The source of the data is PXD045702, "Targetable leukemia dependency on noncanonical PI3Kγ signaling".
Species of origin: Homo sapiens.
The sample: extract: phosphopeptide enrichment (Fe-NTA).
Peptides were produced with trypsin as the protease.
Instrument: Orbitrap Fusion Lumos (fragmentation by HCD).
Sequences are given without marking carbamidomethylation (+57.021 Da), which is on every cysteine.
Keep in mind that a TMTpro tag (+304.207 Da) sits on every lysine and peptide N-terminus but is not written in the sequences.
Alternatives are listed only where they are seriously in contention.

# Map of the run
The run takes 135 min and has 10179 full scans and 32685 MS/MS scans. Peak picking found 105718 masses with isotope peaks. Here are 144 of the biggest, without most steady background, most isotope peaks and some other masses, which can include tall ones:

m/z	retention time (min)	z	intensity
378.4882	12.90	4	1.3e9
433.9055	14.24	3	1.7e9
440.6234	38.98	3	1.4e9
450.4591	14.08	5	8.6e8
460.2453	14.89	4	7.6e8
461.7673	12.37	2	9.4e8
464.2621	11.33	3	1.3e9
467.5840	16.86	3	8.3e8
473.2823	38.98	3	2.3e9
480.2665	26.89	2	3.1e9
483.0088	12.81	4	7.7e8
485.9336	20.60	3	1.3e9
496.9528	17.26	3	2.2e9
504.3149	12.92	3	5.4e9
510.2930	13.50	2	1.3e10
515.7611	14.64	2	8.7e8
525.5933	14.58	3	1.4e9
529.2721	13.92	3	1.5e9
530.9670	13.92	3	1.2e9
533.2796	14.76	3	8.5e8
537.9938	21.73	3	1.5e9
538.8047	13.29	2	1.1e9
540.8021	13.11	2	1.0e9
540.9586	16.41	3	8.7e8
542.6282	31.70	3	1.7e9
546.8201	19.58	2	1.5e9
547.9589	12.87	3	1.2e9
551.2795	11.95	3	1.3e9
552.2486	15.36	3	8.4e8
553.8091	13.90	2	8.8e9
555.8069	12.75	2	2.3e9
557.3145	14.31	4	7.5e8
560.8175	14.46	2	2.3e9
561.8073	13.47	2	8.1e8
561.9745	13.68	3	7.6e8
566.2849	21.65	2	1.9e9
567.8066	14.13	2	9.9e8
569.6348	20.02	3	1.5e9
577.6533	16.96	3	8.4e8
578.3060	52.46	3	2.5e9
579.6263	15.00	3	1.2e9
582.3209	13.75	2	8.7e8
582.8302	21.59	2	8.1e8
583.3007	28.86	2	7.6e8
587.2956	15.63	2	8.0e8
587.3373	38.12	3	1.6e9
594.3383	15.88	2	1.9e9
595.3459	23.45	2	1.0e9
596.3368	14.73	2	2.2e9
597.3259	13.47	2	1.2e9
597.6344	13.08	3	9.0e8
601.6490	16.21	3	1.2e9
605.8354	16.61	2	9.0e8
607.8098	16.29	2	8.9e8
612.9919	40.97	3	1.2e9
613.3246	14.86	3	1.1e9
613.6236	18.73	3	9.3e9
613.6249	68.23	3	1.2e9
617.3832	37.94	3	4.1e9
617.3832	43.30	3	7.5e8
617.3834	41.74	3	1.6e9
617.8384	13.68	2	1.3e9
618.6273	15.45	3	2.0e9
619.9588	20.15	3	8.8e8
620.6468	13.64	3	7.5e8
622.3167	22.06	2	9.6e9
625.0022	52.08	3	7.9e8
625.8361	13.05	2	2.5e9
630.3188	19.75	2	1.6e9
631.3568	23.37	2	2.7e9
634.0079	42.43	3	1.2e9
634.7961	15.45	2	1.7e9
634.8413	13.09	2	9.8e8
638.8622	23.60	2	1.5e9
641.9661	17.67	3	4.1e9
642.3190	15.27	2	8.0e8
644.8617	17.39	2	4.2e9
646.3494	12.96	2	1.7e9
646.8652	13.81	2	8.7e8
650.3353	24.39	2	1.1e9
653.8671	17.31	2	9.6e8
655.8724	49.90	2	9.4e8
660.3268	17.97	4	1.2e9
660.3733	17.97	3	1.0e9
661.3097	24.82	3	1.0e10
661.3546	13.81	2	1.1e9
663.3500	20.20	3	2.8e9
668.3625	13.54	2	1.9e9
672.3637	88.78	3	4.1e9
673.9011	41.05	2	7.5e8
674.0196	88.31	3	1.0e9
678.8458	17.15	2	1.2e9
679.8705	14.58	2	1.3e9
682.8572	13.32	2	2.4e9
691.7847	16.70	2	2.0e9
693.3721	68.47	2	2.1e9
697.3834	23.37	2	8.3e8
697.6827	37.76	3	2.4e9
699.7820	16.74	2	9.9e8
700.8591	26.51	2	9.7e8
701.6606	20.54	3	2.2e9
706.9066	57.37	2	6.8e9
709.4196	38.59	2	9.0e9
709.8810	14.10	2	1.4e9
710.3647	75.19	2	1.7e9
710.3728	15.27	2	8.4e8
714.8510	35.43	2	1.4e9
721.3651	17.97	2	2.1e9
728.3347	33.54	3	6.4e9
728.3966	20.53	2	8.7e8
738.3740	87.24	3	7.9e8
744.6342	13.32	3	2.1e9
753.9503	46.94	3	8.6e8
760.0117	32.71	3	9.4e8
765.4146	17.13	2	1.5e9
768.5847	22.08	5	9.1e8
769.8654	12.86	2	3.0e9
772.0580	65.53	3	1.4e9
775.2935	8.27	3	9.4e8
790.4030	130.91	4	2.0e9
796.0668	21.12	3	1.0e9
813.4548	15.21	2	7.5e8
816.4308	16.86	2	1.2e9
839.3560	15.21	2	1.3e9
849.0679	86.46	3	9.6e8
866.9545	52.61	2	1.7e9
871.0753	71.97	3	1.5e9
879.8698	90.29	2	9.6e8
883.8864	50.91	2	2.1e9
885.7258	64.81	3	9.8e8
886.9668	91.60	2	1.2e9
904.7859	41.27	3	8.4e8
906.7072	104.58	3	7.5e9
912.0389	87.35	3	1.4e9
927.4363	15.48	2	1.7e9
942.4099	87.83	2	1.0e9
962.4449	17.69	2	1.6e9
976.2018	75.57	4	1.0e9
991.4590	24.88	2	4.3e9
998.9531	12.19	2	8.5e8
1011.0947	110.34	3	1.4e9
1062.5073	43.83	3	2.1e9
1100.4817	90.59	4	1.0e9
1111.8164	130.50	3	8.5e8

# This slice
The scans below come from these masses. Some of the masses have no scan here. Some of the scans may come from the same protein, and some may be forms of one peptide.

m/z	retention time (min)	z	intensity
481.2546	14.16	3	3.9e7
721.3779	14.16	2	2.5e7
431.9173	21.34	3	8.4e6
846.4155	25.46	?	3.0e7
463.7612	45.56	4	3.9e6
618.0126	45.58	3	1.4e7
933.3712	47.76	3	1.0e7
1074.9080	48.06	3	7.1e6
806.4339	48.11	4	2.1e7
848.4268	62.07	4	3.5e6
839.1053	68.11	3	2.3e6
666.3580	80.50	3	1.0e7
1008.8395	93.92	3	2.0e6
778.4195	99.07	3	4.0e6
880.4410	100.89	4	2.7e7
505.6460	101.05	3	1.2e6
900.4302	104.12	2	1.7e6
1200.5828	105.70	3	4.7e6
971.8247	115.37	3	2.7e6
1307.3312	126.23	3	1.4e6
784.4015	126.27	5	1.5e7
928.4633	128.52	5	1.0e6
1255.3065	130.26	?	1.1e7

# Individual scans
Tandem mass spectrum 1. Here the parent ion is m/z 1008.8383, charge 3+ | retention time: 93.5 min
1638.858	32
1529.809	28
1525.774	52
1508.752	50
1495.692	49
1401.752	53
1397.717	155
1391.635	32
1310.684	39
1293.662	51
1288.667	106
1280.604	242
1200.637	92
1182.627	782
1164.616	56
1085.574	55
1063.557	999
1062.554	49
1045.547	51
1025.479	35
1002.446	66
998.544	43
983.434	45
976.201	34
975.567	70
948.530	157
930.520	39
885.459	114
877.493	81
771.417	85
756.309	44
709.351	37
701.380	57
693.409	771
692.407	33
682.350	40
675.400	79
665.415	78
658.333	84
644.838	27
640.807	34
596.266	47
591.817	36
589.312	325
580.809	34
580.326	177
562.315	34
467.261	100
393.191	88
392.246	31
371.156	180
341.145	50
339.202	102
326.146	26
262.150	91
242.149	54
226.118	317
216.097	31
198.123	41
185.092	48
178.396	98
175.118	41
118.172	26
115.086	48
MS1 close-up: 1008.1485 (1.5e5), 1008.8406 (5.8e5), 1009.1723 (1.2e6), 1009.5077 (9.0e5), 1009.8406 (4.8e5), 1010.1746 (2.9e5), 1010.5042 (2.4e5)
Possible sequences:
  SSTLPSADPQLQSQPSLNLS(+79.97)PVMSR	0.99
Source protein: Transcription factor E2F7 (E2F7, Q96AV8)
Marked peaks:
ion	m/z
y(1)+	175.118
internal PS	185.092
internal PQ-CO	198.123
internal QS	216.097
internal PQ	226.118
internal QL	242.149
y(2)+	262.150
internal PQL	339.202
internal DPQ	341.145
internal PSAD	371.156
b(1)+	392.246
y(3)+	393.191
internal PQLQ	467.261
b(3)-H2O+	562.315
b(3)+	580.326
y(5)+	589.312
y(11)-H3PO4++	591.817
internal PSADPQ	596.266
y(11)++	640.807
y(6)-H3PO4+	658.333
a(4)+	665.415
b(4)-H2O+	675.400
internal PQLQSQ	682.350
b(4)+	693.409
y(6)+	756.309
y(7)-H3PO4+	771.417
b(6)+	877.493
y(8)-H3PO4+	885.459
b(7)-H2O+	930.520
b(7)+	948.530
y(8)+	983.434
y(9)-H3PO4+	998.544
b(8)-H2O+	1045.547
b(8)+	1063.557
y(10)-H3PO4+	1085.574
y(11)-H3PO4+	1182.627
y(11)+	1280.604
b(10)+	1288.667
y(12)-H3PO4+	1310.684
y(12)-NH3+	1391.635
y(13)-H3PO4+	1397.717
b(11)+	1401.752
y(13)+	1495.692
y(14)-H3PO4+	1525.774
b(12)+	1529.809
y(15)-H3PO4+	1638.858

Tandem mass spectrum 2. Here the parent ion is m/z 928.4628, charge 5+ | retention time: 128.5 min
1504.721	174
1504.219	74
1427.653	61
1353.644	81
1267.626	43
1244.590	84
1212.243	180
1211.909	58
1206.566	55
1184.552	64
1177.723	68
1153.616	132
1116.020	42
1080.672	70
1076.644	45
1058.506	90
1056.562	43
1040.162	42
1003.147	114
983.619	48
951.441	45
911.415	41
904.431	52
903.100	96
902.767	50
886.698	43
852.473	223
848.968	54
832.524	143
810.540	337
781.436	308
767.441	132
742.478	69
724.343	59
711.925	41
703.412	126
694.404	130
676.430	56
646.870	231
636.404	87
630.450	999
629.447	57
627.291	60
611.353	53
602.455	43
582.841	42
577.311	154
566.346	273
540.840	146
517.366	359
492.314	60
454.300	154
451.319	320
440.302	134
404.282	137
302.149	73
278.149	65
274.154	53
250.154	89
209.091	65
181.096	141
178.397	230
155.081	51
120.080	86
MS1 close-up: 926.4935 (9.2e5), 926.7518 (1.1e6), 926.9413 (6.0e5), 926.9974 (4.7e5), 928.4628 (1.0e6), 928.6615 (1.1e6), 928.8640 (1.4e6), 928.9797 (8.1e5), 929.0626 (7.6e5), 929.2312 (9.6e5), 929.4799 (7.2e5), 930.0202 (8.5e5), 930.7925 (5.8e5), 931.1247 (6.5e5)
Possible sequences:
  VLLPT(+79.97)PPCGALQPGFPLQHDGERDPFTCPGFASQDK	0.90
Source protein: Death-inducer obliterator 1 (DIDO1, Q9BTC0)
Marked peaks:
ion	m/z
immonium F	120.080
internal PG	155.081
internal PGF	302.149
b(1)+	404.282
y(1)+	451.319
b(2)+	517.366
y(2)+	566.346
y(8)++	577.311
a(3)+	602.455
internal PCGALQ	627.291
b(3)+	630.450
y(3)+	694.404
y(4)+	781.436
b(5)-H3PO4+	810.540
y(5)+	852.473
y(21)+++	902.767
y(21)+++ iso1	903.100
y(24)+++	1003.147
y(7)+	1056.562
y(16)++	1058.506
y(17)++	1116.020
y(8)+	1153.616
y(18)++	1184.552
y(30)+++	1211.909
y(30)+++ iso1	1212.243
y(21)++	1353.644
y(24)++	1504.219
y(24)++ iso1	1504.721

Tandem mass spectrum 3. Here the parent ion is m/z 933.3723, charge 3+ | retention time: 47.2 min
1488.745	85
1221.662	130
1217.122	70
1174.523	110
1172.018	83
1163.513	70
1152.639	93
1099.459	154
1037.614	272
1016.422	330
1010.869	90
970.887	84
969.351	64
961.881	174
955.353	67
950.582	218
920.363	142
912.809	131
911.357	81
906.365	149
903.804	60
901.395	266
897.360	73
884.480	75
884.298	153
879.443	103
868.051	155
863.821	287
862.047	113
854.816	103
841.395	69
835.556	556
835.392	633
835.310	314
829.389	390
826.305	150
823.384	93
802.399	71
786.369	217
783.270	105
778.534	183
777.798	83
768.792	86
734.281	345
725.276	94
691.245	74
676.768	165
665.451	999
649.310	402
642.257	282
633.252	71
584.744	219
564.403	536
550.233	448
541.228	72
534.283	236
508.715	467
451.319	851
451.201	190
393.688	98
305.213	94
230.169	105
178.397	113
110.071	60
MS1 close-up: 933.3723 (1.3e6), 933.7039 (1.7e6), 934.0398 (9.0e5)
Possible sequences:
  GGDDHDDT(+79.97)S(+79.97)DS(+79.97)DSDGLTLK	0.98
Source protein: Death-inducer obliterator 1 (DIDO1, Q9BTC0)
Marked peaks:
ion	m/z
immonium H	110.071
cleaved tag	305.213
b(5)++	393.688
b(6)++	451.201
y(1)+	451.319
b(7)++	508.715
b(3)+	534.283
b(8)-H3PO4++	550.233
y(2)+	564.403
b(4)+	649.310
y(3)+	665.451
b(10)-H3PO4++	691.245
y(4)+	778.534
b(5)+	786.369
y(5)+	835.556
b(6)+	901.395
y(6)+	950.582
b(7)+	1016.422
y(7)+	1037.614
b(8)-H3PO4+	1099.459
y(8)+	1152.639
y(9)-H3PO4+	1221.662

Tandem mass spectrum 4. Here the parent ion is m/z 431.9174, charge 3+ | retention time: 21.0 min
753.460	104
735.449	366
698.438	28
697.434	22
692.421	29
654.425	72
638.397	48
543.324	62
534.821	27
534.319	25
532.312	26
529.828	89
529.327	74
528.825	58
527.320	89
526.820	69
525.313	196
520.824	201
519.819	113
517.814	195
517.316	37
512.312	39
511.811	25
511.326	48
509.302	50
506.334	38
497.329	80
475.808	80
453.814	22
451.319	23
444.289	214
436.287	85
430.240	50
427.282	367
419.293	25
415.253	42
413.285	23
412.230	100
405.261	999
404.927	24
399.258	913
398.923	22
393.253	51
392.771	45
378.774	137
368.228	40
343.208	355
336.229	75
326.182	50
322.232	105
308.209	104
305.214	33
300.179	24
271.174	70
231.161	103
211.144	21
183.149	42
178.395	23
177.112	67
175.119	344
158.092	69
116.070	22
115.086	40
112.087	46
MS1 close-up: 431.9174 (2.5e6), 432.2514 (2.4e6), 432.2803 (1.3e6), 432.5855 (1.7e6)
Possible sequences:
  RPLIS(+79.97)PAR	0.99
Source protein: Transmembrane protein 201 (TMEM201, Q5SNT2)
Marked peaks:
ion	m/z
immonium R-NH3	112.087
y(1)-NH3+	158.092
y(1)+	175.119
internal PL-CO	183.149
internal PL	211.144
b(1)++	231.161
b(2)-NH3++	271.174
cleaved tag	305.214
y(3)-NH3+	326.182
b(3)++	336.229
y(3)+	343.208
y(7)-H3PO4++	368.228
b(4)++	392.771
parent-H3PO4+++	399.258
y(4)-H3PO4+	412.230
b(5)-H3PO4++	427.282
b(6)-H3PO4++	475.808
b(7)-H3PO4++	511.326
y(5)-H3PO4+	525.313
y(6)-H3PO4+	638.397
b(3)-NH3+	654.425
y(7)-H3PO4+	735.449

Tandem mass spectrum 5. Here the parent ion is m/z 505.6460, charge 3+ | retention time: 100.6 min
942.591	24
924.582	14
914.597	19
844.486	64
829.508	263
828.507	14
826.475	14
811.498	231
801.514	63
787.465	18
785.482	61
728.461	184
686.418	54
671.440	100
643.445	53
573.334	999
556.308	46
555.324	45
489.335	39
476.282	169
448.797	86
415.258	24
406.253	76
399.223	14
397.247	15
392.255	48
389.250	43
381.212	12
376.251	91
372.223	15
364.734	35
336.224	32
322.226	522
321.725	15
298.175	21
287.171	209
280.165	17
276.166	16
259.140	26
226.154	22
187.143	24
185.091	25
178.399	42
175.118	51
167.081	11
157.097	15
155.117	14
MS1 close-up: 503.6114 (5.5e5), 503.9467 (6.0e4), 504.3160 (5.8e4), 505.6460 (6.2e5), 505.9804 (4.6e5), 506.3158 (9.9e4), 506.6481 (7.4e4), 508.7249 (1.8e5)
Possible sequences:
  ALS(-18.01)LGTIPSLTR	0.90
Source protein: Transmembrane protein 201 (TMEM201, Q5SNT2)
Marked peaks:
ion	m/z
internal PS-CO	157.097
internal PS-H2O	167.081
y(1)+	175.118
internal PS	185.091
y(2)-NH3+	259.140
y(2)+	276.166
internal IPS-H2O	280.165
y(5)++	287.171
internal IPS	298.175
y(3)-NH3+	372.223
b(1)+	376.251
y(3)+	389.250
internal TIPS	399.223
y(4)+	476.282
b(2)+	489.335
y(5)-H2O+	555.324
y(5)-NH3+	556.308
y(5)+	573.334
a(4)+	643.445
b(4)+	671.440
y(6)+	686.418
b(5)+	728.461
y(7)+	787.465
a(6)+	801.514
b(6)-H2O+	811.498
y(8)-H2O+	826.475
b(6)+	829.508
y(8)+	844.486
a(7)+	914.597
b(7)-H2O+	924.582
b(7)+	942.591

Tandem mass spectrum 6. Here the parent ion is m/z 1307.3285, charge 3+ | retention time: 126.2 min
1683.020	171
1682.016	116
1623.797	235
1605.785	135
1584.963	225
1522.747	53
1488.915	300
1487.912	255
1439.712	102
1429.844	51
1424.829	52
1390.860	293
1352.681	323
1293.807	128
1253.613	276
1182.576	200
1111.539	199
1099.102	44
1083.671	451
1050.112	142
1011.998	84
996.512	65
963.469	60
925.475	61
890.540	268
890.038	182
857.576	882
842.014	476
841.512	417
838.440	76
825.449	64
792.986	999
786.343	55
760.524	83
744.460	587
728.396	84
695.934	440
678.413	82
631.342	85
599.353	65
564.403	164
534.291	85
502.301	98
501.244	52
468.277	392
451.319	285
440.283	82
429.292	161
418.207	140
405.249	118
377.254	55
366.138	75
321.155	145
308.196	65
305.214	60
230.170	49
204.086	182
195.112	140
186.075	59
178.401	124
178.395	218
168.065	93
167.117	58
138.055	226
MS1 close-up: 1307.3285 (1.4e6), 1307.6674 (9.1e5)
Possible sequences:
  YPLCSADAAVSTT(+79.97)PPGS(+79.97)PPPPPPLPEPPVLK at M+2	0.60
  YPLCSADAAVST(+79.97)TPPGS(+79.97)PPPPPPLPEPPVLK at M+2	0.30
  YPLCSADAAVS(+79.97)TTPPGS(+79.97)PPPPPPLPEPPVLK at M+2	0.05
Too few site-determining ions to place the modification firmly.
Source protein: Death-inducer obliterator 1 (DIDO1, Q9BTC0)
Marked peaks for the first candidate:
ion	m/z
internal PP-CO	167.117
internal PP	195.112
cleaved tag	305.214
internal PPL	308.196
internal PPPL	405.249
y(5)++	429.292
a(1)+	440.283
y(1)+	451.319
b(1)+	468.277
internal PPPPL	502.301
internal PPLPE	534.291
y(2)+	564.403
internal PPPPPL	599.353
internal PPPLPE	631.342
b(3)+	678.413
y(10)++	695.934
y(11)++	744.460
y(4)+	760.524
y(12)++	792.986
b(4)+	838.440
y(13)++	841.512
y(13)++ iso1	842.014
y(5)+	857.576
y(14)++	890.038
y(14)++ iso1	890.540
b(5)+	925.475
b(6)+	996.512
y(18)-H3PO4++	1050.112
y(7)+	1083.671
y(18)++	1099.102
b(7)+	1111.539
b(8)+	1182.576
b(9)+	1253.613
y(9)+	1293.807
b(10)+	1352.681
y(10)+	1390.860
b(11)+	1439.712
y(11)+	1487.912
y(11)+ iso1	1488.915
b(12)-H2O+	1522.747
y(12)+	1584.963
b(13)-H3PO4+	1623.797
y(13)+	1682.016
y(13)+ iso1	1683.020

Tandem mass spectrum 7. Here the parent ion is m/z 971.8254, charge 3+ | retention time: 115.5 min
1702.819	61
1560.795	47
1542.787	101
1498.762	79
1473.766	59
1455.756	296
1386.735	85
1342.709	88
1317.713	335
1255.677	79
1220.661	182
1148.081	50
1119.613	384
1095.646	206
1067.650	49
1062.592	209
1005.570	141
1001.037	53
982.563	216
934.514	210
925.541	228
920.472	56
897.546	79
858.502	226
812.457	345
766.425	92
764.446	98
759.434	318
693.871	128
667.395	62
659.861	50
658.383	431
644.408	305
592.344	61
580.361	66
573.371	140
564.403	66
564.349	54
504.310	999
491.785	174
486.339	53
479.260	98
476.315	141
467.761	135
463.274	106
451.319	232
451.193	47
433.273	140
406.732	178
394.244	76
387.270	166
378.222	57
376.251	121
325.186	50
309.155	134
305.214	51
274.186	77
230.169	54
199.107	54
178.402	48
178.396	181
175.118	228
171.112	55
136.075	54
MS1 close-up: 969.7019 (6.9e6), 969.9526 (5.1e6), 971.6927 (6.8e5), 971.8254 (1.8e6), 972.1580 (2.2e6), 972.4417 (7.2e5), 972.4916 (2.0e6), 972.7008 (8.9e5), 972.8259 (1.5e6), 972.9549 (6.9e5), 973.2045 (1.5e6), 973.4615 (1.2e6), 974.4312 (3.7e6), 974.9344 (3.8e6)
Possible sequences:
  AGAPGPGLGLCSSS(+79.97)PTGGFVDASVLVR	0.95
Source protein: E1A-binding protein p400 (EP400, Q96L91)
Marked peaks:
ion	m/z
internal GL	171.112
y(1)+	175.118
internal PT	199.107
y(2)+	274.186
cleaved tag	305.214
internal PGPG	309.155
internal GPGL	325.186
b(1)+	376.251
y(3)+	387.270
b(2)+	433.273
a(3)+	476.315
internal PGPGLG	479.260
y(4)+	486.339
b(3)+	504.310
y(5)+	573.371
y(6)+	644.408
b(5)+	658.383
y(14)-H3PO4++	693.871
y(7)+	759.434
b(7)+	812.457
y(8)+	858.502
a(8)+	897.546
b(8)+	925.541
b(9)+	982.563
y(9)+	1005.570
y(10)+	1062.592
a(10)+	1067.650
b(10)+	1095.646
y(11)+	1119.613
y(12)+	1220.661
b(11)+	1255.677
y(13)+	1317.713
b(12)+	1342.709
y(14)-H3PO4+	1386.735
y(15)-H3PO4+	1473.766
b(14)-H3PO4+	1498.762
y(16)-H3PO4+	1560.795

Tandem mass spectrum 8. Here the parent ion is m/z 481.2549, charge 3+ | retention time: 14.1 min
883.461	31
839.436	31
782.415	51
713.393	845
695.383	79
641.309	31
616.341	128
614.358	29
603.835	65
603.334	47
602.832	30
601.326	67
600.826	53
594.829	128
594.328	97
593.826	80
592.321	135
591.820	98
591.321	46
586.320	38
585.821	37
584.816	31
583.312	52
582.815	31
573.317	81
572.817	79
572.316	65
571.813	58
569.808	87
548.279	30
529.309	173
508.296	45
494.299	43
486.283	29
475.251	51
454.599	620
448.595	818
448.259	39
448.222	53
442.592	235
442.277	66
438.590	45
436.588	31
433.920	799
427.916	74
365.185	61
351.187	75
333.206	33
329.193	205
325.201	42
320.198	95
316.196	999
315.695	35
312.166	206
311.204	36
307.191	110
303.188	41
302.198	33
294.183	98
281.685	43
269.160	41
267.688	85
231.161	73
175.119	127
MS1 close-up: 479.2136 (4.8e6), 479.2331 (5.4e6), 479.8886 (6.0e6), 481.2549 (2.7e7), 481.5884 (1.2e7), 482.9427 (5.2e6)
Possible sequences:
  RTS(+79.97)PSSLPGR	0.99
Source protein: Transmembrane protein 201 (TMEM201, Q5SNT2)
Marked peaks:
ion	m/z
y(1)+	175.119
b(1)++	231.161
b(2)++	281.685
y(3)-NH3+	312.166
b(3)-H3PO4++	316.196
y(3)+	329.193
b(3)++	365.185
y(4)+	442.277
b(5)-H2O++	448.222
parent-H3PO4+++	448.595
parent-H2O+++	475.251
b(7)-H3PO4++	508.296
y(5)+	529.309
b(7)-H2O++	548.279
y(6)+	616.341
y(7)-H2O+	695.383
y(7)+	713.393
y(8)-H3PO4+	782.415
y(9)-H3PO4+	883.461

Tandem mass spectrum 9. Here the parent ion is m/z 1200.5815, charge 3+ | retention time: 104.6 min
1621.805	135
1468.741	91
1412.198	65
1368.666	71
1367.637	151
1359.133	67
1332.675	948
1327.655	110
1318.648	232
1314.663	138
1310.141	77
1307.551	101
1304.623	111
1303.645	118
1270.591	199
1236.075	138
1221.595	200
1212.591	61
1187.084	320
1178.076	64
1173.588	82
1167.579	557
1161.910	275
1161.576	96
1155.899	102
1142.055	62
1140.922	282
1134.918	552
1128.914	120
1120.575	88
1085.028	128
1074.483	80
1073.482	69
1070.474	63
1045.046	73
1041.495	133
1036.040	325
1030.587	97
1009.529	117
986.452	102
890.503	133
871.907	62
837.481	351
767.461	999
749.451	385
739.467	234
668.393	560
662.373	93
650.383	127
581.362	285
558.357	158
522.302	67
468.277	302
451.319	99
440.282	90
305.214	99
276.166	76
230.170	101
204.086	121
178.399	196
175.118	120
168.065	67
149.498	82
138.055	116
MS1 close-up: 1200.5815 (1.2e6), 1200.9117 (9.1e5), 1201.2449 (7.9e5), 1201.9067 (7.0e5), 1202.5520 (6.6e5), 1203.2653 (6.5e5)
Possible sequences:
  YLSVPPS(+79.97)PNISTSESRS(+79.97)PPEGDTTLFLSR at M+1	0.85
  anything else	0.15
Source protein: Death-inducer obliterator 1 (DIDO1, Q9BTC0)
Marked peaks:
ion	m/z
y(1)+	175.118
cleaved tag	305.214
a(1)+	440.282
b(1)+	468.277
y(4)+	522.302
b(2)+	581.362
b(3)-H2O+	650.383
b(3)+	668.393
a(4)+	739.467
b(4)-H2O+	749.451
b(4)+	767.461
y(7)+	837.481
y(15)++	871.907
y(9)+	1009.529
b(7)-H3PO4+	1030.587
b(17)-H3PO4++	1085.028
parent-H3PO4+++	1167.579
y(22)-H3PO4++	1187.084
y(22)++	1236.075
y(23)-H3PO4++	1270.591
y(12)-H2O+	1314.663
y(12)+	1332.675
y(25)-H3PO4++	1367.637

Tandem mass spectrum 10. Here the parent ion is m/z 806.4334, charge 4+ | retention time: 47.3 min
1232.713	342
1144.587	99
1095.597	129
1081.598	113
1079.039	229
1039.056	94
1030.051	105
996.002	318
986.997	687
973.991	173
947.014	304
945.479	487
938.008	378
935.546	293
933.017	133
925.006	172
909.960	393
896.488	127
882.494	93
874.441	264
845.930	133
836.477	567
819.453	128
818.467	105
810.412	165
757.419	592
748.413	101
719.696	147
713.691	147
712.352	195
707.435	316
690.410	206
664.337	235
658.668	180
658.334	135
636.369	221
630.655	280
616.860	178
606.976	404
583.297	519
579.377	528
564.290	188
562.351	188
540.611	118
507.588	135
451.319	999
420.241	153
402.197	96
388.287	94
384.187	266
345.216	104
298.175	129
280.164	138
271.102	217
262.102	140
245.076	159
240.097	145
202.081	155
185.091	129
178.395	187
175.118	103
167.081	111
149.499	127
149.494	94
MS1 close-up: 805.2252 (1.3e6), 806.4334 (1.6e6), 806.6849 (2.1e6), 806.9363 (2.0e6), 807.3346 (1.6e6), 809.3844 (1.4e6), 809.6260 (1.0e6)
Possible sequences:
  RNS(+79.97)VERPAEPVAGAATPSLVEQQK	0.99
Source protein: Death-inducer obliterator 1 (DIDO1, Q9BTC0)
Marked peaks:
ion	m/z
internal PS-H2O	167.081
internal PS	185.091
internal PSL-H2O	280.164
internal PSL	298.175
y(1)+	451.319
b(10)+++	507.588
b(11)+++	540.611
y(2)-NH3+	562.351
b(12)+++	564.290
y(2)+	579.377
b(13)+++	583.297
b(14)+++	606.976
y(8)++	616.860
b(15)+++	630.655
b(16)+++	664.337
y(3)-NH3+	690.410
y(3)+	707.435
b(9)++	712.352
b(11)++	810.412
y(4)-H2O+	818.467
y(4)-NH3+	819.453
y(4)+	836.477
b(12)++	845.930
b(13)++	874.441
b(15)-H3PO4++	896.488
b(14)++	909.960
y(5)+	935.546
b(15)++	945.479
b(16)-H3PO4++	947.014
b(16)-H2O++	986.997
b(16)++	996.002
b(18)-H3PO4++	1039.056
b(18)-H2O++	1079.039
b(19)-H3PO4++	1095.597
b(19)++	1144.587
y(8)+	1232.713

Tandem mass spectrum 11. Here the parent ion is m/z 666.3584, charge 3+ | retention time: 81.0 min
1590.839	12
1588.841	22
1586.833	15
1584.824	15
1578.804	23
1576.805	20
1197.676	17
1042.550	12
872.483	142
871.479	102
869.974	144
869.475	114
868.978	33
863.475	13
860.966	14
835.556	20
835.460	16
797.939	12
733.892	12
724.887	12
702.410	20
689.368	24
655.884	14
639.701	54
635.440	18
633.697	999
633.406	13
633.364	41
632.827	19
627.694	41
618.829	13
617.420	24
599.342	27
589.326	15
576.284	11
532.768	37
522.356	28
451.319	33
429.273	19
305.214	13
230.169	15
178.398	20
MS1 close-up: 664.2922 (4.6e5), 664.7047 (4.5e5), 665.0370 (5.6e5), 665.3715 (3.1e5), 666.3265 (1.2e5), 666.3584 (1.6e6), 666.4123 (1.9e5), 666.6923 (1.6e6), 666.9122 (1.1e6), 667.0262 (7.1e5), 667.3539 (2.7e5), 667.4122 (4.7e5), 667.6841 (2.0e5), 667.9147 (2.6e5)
Possible sequences:
  LDVTILS(+79.97)PS(+79.97)RK	0.70
  anything else	0.30
Source protein: Filamin-B (FLNB, O75369), if the peptide is right
Marked peaks:
ion	m/z
cleaved tag	305.214
y(1)+	451.319
y(6)++	576.284
y(7)++	632.827
parent-H3PO4+++	633.697
b(10)-H3PO4++	724.887
y(4)+	871.479

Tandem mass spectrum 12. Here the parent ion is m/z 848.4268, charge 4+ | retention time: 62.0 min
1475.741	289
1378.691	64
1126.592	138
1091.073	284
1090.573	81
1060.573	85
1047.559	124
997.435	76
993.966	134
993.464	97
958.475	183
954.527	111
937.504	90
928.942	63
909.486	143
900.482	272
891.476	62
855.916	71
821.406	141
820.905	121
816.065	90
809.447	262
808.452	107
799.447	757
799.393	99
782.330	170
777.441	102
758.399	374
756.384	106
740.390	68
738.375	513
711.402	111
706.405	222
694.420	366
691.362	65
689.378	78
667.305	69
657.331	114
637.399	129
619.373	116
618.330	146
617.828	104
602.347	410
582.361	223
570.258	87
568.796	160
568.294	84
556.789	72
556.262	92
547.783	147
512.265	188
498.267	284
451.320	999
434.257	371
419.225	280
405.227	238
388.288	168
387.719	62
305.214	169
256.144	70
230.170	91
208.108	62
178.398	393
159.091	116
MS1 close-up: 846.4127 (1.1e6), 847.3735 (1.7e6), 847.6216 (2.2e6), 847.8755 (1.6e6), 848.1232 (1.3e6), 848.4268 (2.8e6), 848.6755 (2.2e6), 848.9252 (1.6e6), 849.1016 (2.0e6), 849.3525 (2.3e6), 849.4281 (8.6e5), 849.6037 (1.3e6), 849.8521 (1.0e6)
Possible sequences:
  EPASS(+79.97)PWASGEKPPAGSEQDGWK	0.98
Source protein: Death-inducer obliterator 1 (DIDO1, Q9BTC0)
Marked peaks:
ion	m/z
immonium W	159.091
cleaved tag	305.214
y(4)++	405.227
b(1)+	434.257
y(1)+	451.320
y(7)-H2O++	568.294
b(3)+	602.347
internal GEK	619.373
y(2)+	637.399
b(4)+	689.378
y(3)+	694.420
internal SGEK	706.405
y(11)++	738.375
b(5)-H3PO4+	758.399
y(4)+	809.447
b(12)-H3PO4++	909.486
y(5)+	937.504
y(12)++	954.527
b(12)++	958.475
y(14)++	1047.559
y(15)++	1091.073
y(16)++	1126.592
y(10)+	1378.691
y(11)+	1475.741

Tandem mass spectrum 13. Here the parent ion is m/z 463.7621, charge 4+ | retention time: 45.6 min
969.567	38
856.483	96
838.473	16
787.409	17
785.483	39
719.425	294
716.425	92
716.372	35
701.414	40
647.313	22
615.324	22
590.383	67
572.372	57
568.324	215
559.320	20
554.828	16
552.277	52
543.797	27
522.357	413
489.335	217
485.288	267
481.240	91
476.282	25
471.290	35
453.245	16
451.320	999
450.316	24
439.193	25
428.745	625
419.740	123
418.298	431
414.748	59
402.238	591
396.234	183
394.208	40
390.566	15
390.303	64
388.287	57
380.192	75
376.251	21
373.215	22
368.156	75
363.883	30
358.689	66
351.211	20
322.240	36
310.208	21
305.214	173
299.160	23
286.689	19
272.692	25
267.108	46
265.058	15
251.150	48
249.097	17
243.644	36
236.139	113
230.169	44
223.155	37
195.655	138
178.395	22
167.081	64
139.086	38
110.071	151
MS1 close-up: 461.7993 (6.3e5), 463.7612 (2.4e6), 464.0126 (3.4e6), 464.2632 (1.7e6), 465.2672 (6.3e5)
Possible sequences:
  IATEHIPS(+79.97)PAK	0.99
Source protein: Hydroxymethylglutaryl-CoA synthase, cytoplasmic (HMGCS1, Q01581)
Marked peaks:
ion	m/z
immonium H	110.071
internal HI-CO	223.155
internal EH-H2O	249.097
internal HI	251.150
internal PS(+79.97)	265.058
internal EH	267.108
cleaved tag	305.214
y(3)++	310.208
internal TEH	368.156
internal EHI	380.192
a(1)+	390.303
b(1)+	418.298
b(5)-H2O++	419.740
b(5)++	428.745
internal ATEH	439.193
y(1)+	451.320
b(6)-H2O++	476.282
internal TEHI	481.240
b(6)++	485.288
b(2)+	489.335
y(2)+	522.357
b(8)-H3PO4++	568.324
b(3)-H2O+	572.372
b(3)+	590.383
b(4)-H2O+	701.414
b(4)+	719.425
y(5)-H3PO4+	785.483
b(5)-H2O+	838.473
b(5)+	856.483
b(6)+	969.567

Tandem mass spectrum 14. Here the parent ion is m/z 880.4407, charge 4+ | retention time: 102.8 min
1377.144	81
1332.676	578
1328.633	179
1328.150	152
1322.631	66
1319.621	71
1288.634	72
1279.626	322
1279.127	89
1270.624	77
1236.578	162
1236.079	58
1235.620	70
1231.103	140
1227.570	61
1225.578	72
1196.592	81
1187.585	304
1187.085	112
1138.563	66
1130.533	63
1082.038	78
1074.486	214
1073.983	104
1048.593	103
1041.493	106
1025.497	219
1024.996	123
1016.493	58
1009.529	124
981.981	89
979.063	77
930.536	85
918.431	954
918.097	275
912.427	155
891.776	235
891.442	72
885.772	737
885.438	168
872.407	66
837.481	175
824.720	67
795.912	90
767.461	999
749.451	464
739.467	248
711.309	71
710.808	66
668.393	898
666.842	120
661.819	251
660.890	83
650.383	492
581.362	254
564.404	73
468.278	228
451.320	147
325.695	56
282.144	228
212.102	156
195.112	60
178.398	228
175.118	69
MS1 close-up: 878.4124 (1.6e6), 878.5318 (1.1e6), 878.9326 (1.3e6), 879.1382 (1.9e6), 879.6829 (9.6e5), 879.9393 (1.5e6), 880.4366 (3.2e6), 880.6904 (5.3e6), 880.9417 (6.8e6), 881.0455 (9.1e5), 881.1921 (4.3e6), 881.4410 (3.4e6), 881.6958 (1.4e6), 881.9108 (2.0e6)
Possible sequences:
  YLSVPPSPNISTSESRS(+79.97)PPEGDTTLFLSR	0.60
  YLSVPPSPNISTSES(+79.97)RSPPEGDTTLFLSR	0.10
  YLSVPPSPNISTS(+79.97)ESRSPPEGDTTLFLSR	0.10
  YLSVPPSPNIS(+79.97)TSESRSPPEGDTTLFLSR	0.10
Too few site-determining ions to place the modification firmly.
Source protein: Death-inducer obliterator 1 (DIDO1, Q9BTC0)
Marked peaks for the first candidate:
ion	m/z
y(1)+	175.118
internal PP	195.112
internal PN	212.102
internal PPS	282.144
b(1)+	468.278
b(2)+	581.362
b(3)-H2O+	650.383
y(12)++	666.842
b(3)+	668.393
a(4)+	739.467
b(4)-H2O+	749.451
b(4)+	767.461
y(7)+	837.481
y(25)+++	918.097
y(9)+	1009.529
y(19)-H3PO4++	1024.996
y(19)-H3PO4++ iso1	1025.497
b(7)+	1048.593
y(19)++	1073.983
y(19)++ iso1	1074.486
y(20)++	1130.533
y(10)+	1138.563
y(22)-H3PO4++	1187.085
y(22)-H3PO4++ iso1	1187.585
y(22)-NH3++	1227.570
y(11)+	1235.620
y(22)++	1236.079
y(22)++ iso1	1236.578
y(24)-H3PO4++	1279.127
y(12)+	1332.676

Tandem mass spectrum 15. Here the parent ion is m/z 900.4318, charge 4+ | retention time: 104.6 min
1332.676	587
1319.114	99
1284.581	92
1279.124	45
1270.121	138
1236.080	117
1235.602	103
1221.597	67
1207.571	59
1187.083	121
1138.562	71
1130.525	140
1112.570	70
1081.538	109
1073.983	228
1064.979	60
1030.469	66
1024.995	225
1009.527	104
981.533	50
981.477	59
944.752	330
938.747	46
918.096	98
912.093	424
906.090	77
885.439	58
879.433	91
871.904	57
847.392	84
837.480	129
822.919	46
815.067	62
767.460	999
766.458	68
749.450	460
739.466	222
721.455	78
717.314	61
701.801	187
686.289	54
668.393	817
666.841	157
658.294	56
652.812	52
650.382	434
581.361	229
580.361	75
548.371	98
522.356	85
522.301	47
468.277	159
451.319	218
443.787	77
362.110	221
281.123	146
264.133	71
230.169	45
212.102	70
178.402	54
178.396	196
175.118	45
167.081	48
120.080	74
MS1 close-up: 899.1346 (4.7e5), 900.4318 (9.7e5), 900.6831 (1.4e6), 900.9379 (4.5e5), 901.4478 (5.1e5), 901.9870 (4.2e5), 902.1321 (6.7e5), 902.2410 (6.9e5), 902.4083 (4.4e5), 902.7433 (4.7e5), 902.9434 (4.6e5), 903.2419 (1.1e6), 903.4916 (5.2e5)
Possible sequences:
  YLSVPPS(+79.97)PNISTSESRS(+79.97)PPEGDTTLFLSR	0.85
  YLSVPPS(+79.97)PNISTSES(+79.97)RSPPEGDTTLFLSR	0.10
Too few site-determining ions to place the modification firmly.
Source protein: Death-inducer obliterator 1 (DIDO1, Q9BTC0)
Marked peaks for the first candidate:
ion	m/z
immonium F	120.080
y(1)+	175.118
internal PN	212.102
internal PPS(+79.97)	362.110
b(1)+	468.277
y(4)+	522.301
b(2)+	581.361
b(3)-H2O+	650.382
y(12)++	666.841
b(3)+	668.393
internal PPS(+79.97)PNI	686.289
a(4)+	739.466
b(4)-H2O+	749.450
b(4)+	767.460
y(15)-H3PO4++	822.919
y(7)+	837.480
y(15)++	871.904
y(25)+++	944.752
y(18)-H3PO4++	981.477
y(9)+	1009.527
y(19)-H3PO4++	1024.995
y(18)++	1030.469
y(19)-H2O++	1064.979
y(19)++	1073.983
y(20)-H3PO4++	1081.538
y(20)++	1130.525
y(10)+	1138.562
y(22)-H3PO4++	1187.083
y(22)++	1236.080
y(24)-H3PO4++	1319.114
y(12)+	1332.676

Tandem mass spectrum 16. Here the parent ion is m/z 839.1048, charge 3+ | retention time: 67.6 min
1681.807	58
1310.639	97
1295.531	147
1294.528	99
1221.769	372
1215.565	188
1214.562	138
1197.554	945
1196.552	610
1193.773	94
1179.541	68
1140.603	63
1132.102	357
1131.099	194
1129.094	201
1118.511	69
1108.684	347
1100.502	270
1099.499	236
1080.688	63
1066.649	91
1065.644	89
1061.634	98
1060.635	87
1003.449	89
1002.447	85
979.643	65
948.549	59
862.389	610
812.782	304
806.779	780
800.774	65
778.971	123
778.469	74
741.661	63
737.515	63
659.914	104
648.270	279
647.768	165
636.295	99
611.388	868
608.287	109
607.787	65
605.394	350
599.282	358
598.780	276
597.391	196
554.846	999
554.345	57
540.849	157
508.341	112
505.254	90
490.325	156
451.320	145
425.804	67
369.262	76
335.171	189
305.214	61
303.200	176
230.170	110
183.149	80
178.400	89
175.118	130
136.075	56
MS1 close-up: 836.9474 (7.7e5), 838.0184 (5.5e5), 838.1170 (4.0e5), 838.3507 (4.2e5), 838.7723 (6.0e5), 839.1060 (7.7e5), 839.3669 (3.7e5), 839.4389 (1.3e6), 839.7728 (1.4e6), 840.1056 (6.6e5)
Possible sequences:
  KLEEIPPAS(+79.97)PEMAQMR	0.99
Source protein: E1A-binding protein p400 (EP400, Q96L91) (or a close relative)
Marked peaks:
ion	m/z
y(1)+	175.118
cleaved tag	305.214
b(1)++	369.262
b(2)++	425.804
b(3)++	490.325
y(4)+	505.254
b(4)++	554.846
y(11)-H3PO4++	598.780
y(11)-H3PO4++ iso1	599.282
b(5)++	611.388
y(5)+	636.295
y(11)++	647.768
b(6)++	659.914
b(1)+	737.515
b(9)-H3PO4++	778.469
b(9)-H3PO4++ iso1	778.971
y(7)+	862.389
b(3)+	979.643
y(9)-H3PO4+	1002.447
y(9)-H3PO4+ iso1	1003.449
a(4)+	1080.688
y(10)-H3PO4+	1099.499
y(10)-H3PO4+ iso1	1100.502
b(4)+	1108.684
a(5)+	1193.773
y(11)-H3PO4+	1196.552
b(5)+	1221.769
y(11)+	1294.528
y(11)+ iso1	1295.531

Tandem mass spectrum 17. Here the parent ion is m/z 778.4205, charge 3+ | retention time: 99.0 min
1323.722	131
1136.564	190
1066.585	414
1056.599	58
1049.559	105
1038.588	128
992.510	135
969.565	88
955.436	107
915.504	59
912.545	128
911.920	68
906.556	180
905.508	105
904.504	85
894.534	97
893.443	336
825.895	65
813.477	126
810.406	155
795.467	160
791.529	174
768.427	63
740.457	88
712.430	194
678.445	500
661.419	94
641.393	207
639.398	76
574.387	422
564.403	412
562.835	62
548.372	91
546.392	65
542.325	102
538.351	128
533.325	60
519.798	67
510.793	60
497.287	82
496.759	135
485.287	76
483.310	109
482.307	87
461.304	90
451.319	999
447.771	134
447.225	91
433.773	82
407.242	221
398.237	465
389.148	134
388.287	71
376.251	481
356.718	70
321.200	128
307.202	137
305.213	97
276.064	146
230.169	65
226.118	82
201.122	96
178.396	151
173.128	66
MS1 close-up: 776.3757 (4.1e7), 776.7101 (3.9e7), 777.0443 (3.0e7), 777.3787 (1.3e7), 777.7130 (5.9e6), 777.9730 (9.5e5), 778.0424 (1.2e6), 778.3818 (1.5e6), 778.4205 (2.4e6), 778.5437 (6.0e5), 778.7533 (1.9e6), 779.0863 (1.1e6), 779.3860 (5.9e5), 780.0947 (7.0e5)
Possible sequences:
  APS(+79.97)VATVGSICDLNLK	0.99
Source protein: Filamin-B (FLNB, O75369)
Marked peaks:
ion	m/z
internal TV-CO	173.128
internal TV	201.122
internal CD	276.064
cleaved tag	305.213
b(1)+	376.251
internal ICD	389.148
y(1)+	451.319
b(3)-H3PO4+	542.325
y(2)-H2O+	546.392
y(2)+	564.403
b(4)-H3PO4+	641.393
y(3)-NH3+	661.419
y(3)+	678.445
b(5)-H3PO4+	712.430
y(4)+	791.529
b(5)+	810.406
b(6)-H3PO4+	813.477
b(6)-H2O+	893.443
y(5)+	906.556
b(7)-H3PO4+	912.545
b(8)-H3PO4+	969.565
b(7)-H2O+	992.510
y(6)-NH3+	1049.559
b(9)-H3PO4+	1056.599
y(6)+	1066.585
b(9)-H2O+	1136.564
y(9)+	1323.722

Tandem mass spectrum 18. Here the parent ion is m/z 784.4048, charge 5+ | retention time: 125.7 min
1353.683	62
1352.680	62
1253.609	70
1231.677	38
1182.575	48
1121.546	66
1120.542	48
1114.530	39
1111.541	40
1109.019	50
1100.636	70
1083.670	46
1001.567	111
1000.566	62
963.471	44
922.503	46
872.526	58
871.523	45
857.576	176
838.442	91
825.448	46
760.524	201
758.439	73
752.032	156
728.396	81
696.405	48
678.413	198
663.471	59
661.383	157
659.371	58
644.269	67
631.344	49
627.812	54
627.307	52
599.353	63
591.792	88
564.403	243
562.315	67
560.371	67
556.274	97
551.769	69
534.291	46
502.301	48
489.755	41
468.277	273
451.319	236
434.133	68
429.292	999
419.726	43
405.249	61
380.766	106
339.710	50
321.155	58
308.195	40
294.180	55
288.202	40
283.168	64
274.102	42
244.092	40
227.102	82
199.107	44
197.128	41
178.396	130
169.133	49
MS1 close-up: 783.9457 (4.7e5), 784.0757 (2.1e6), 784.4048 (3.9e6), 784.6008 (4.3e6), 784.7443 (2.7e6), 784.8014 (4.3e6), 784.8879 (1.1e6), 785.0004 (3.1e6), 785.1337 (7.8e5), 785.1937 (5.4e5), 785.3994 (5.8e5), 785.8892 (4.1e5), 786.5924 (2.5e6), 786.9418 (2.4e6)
Possible sequences:
  YPLCSADAAVS(+79.97)TTPPGS(+79.97)PPPPPPLPEPPVLK	0.25
  YPLCSADAAVSTT(+79.97)PPGS(+79.97)PPPPPPLPEPPVLK	0.25
  YPLCSADAAVS(+79.97)TT(+79.97)PPGSPPPPPPLPEPPVLK	0.15
  YPLCSADAAVST(+79.97)TPPGS(+79.97)PPPPPPLPEPPVLK	0.15
  anything else	0.20
Too few site-determining ions to place the modification firmly.
Source protein: Death-inducer obliterator 1 (DIDO1, Q9BTC0), if the peptide is right
Marked peaks for the first candidate:
ion	m/z
internal PV-CO	169.133
internal PV	197.128
internal TP	199.107
internal PE	227.102
internal SAD	274.102
internal PPV	294.180
internal PPL	308.195
y(4)++	380.766
internal PPPL	405.249
y(5)++	429.292
internal CSAD	434.133
y(1)+	451.319
b(1)+	468.277
internal PPPPL	502.301
internal PPLPE	534.291
y(2)+	564.403
internal PPPPPL	599.353
internal PPPLPE	631.344
internal PLCSAD	644.269
y(3)+	663.471
b(3)+	678.413
y(4)+	760.524
b(4)+	838.442
y(5)+	857.576
y(7)+	1083.670
y(19)-H3PO4++	1100.636
b(7)+	1111.541
b(8)+	1182.575
b(9)+	1253.609
b(10)+	1352.680
b(10)+ iso1	1353.683

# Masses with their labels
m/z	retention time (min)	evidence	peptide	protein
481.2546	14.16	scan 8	RTS(+79.97)PSSLPGR	TMEM201
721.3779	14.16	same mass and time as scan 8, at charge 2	RTS(+79.97)PSSLPGR	TMEM201
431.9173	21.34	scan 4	RPLIS(+79.97)PAR	TMEM201
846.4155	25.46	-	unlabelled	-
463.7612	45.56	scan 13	IATEHIPS(+79.97)PAK	HMGCS1
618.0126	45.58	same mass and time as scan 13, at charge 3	IATEHIPS(+79.97)PAK	HMGCS1
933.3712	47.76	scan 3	GGDDHDDT(+79.97)S(+79.97)DS(+79.97)DSDGLTLK	DIDO1
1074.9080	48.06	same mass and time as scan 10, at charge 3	RNS(+79.97)VERPAEPVAGAATPSLVEQQK	DIDO1
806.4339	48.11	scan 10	RNS(+79.97)VERPAEPVAGAATPSLVEQQK	DIDO1
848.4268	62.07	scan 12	EPASS(+79.97)PWASGEKPPAGSEQDGWK	DIDO1
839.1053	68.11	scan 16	KLEEIPPAS(+79.97)PEMAQMR	EP400 (or a close relative)
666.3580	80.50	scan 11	LDVTILS(+79.97)PS(+79.97)RK (uncertain)	FLNB, if the peptide is right
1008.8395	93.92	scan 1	SSTLPSADPQLQSQPSLNLS(+79.97)PVMSR	E2F7
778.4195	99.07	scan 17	APS(+79.97)VATVGSICDLNLK	FLNB
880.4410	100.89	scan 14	YLSVPPSPNISTSESRS(+79.97)PPEGDTTLFLSR (site uncertain)	DIDO1
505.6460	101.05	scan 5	ALS(-18.01)LGTIPSLTR	TMEM201
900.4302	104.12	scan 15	YLSVPPS(+79.97)PNISTSESRS(+79.97)PPEGDTTLFLSR (site uncertain)	DIDO1
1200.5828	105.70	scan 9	YLSVPPS(+79.97)PNISTSESRS(+79.97)PPEGDTTLFLSR at M+1	DIDO1
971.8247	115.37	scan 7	AGAPGPGLGLCSSS(+79.97)PTGGFVDASVLVR	EP400
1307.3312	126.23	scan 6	YPLCSADAAVSTT(+79.97)PPGS(+79.97)PPPPPPLPEPPVLK at M+2 (site uncertain)	DIDO1
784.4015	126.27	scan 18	YPLCSADAAVS(+79.97)TTPPGS(+79.97)PPPPPPLPEPPVLK (only a guess)	DIDO1, if the peptide is right
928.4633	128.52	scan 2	VLLPT(+79.97)PPCGALQPGFPLQHDGERDPFTCPGFASQDK	DIDO1
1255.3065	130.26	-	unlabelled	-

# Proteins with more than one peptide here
- Scans 2, 3, 6, 9, 10, 12, 14 and 15: 6 peptides of Death-inducer obliterator 1 (DIDO1, Q9BTC0). These scans cover residues 144-162, 1024-1052, 1244-1274, 1454-1477, 1613-1635 and 1658-1693 of its 2240 residues. Scan 18 may belong here too.
- Scans 4, 5 and 8: 3 peptides of Transmembrane protein 201 (TMEM201, Q5SNT2). These scans cover residues 439-448, 452-463 and 525-532 of its 666 residues.
- Scans 7 and 16: 2 peptides of E1A-binding protein p400 (EP400, Q96L91). These scans cover residues 152-178 and 350-365 of its 3159 residues. 1 of the peptides could also come from a close relative.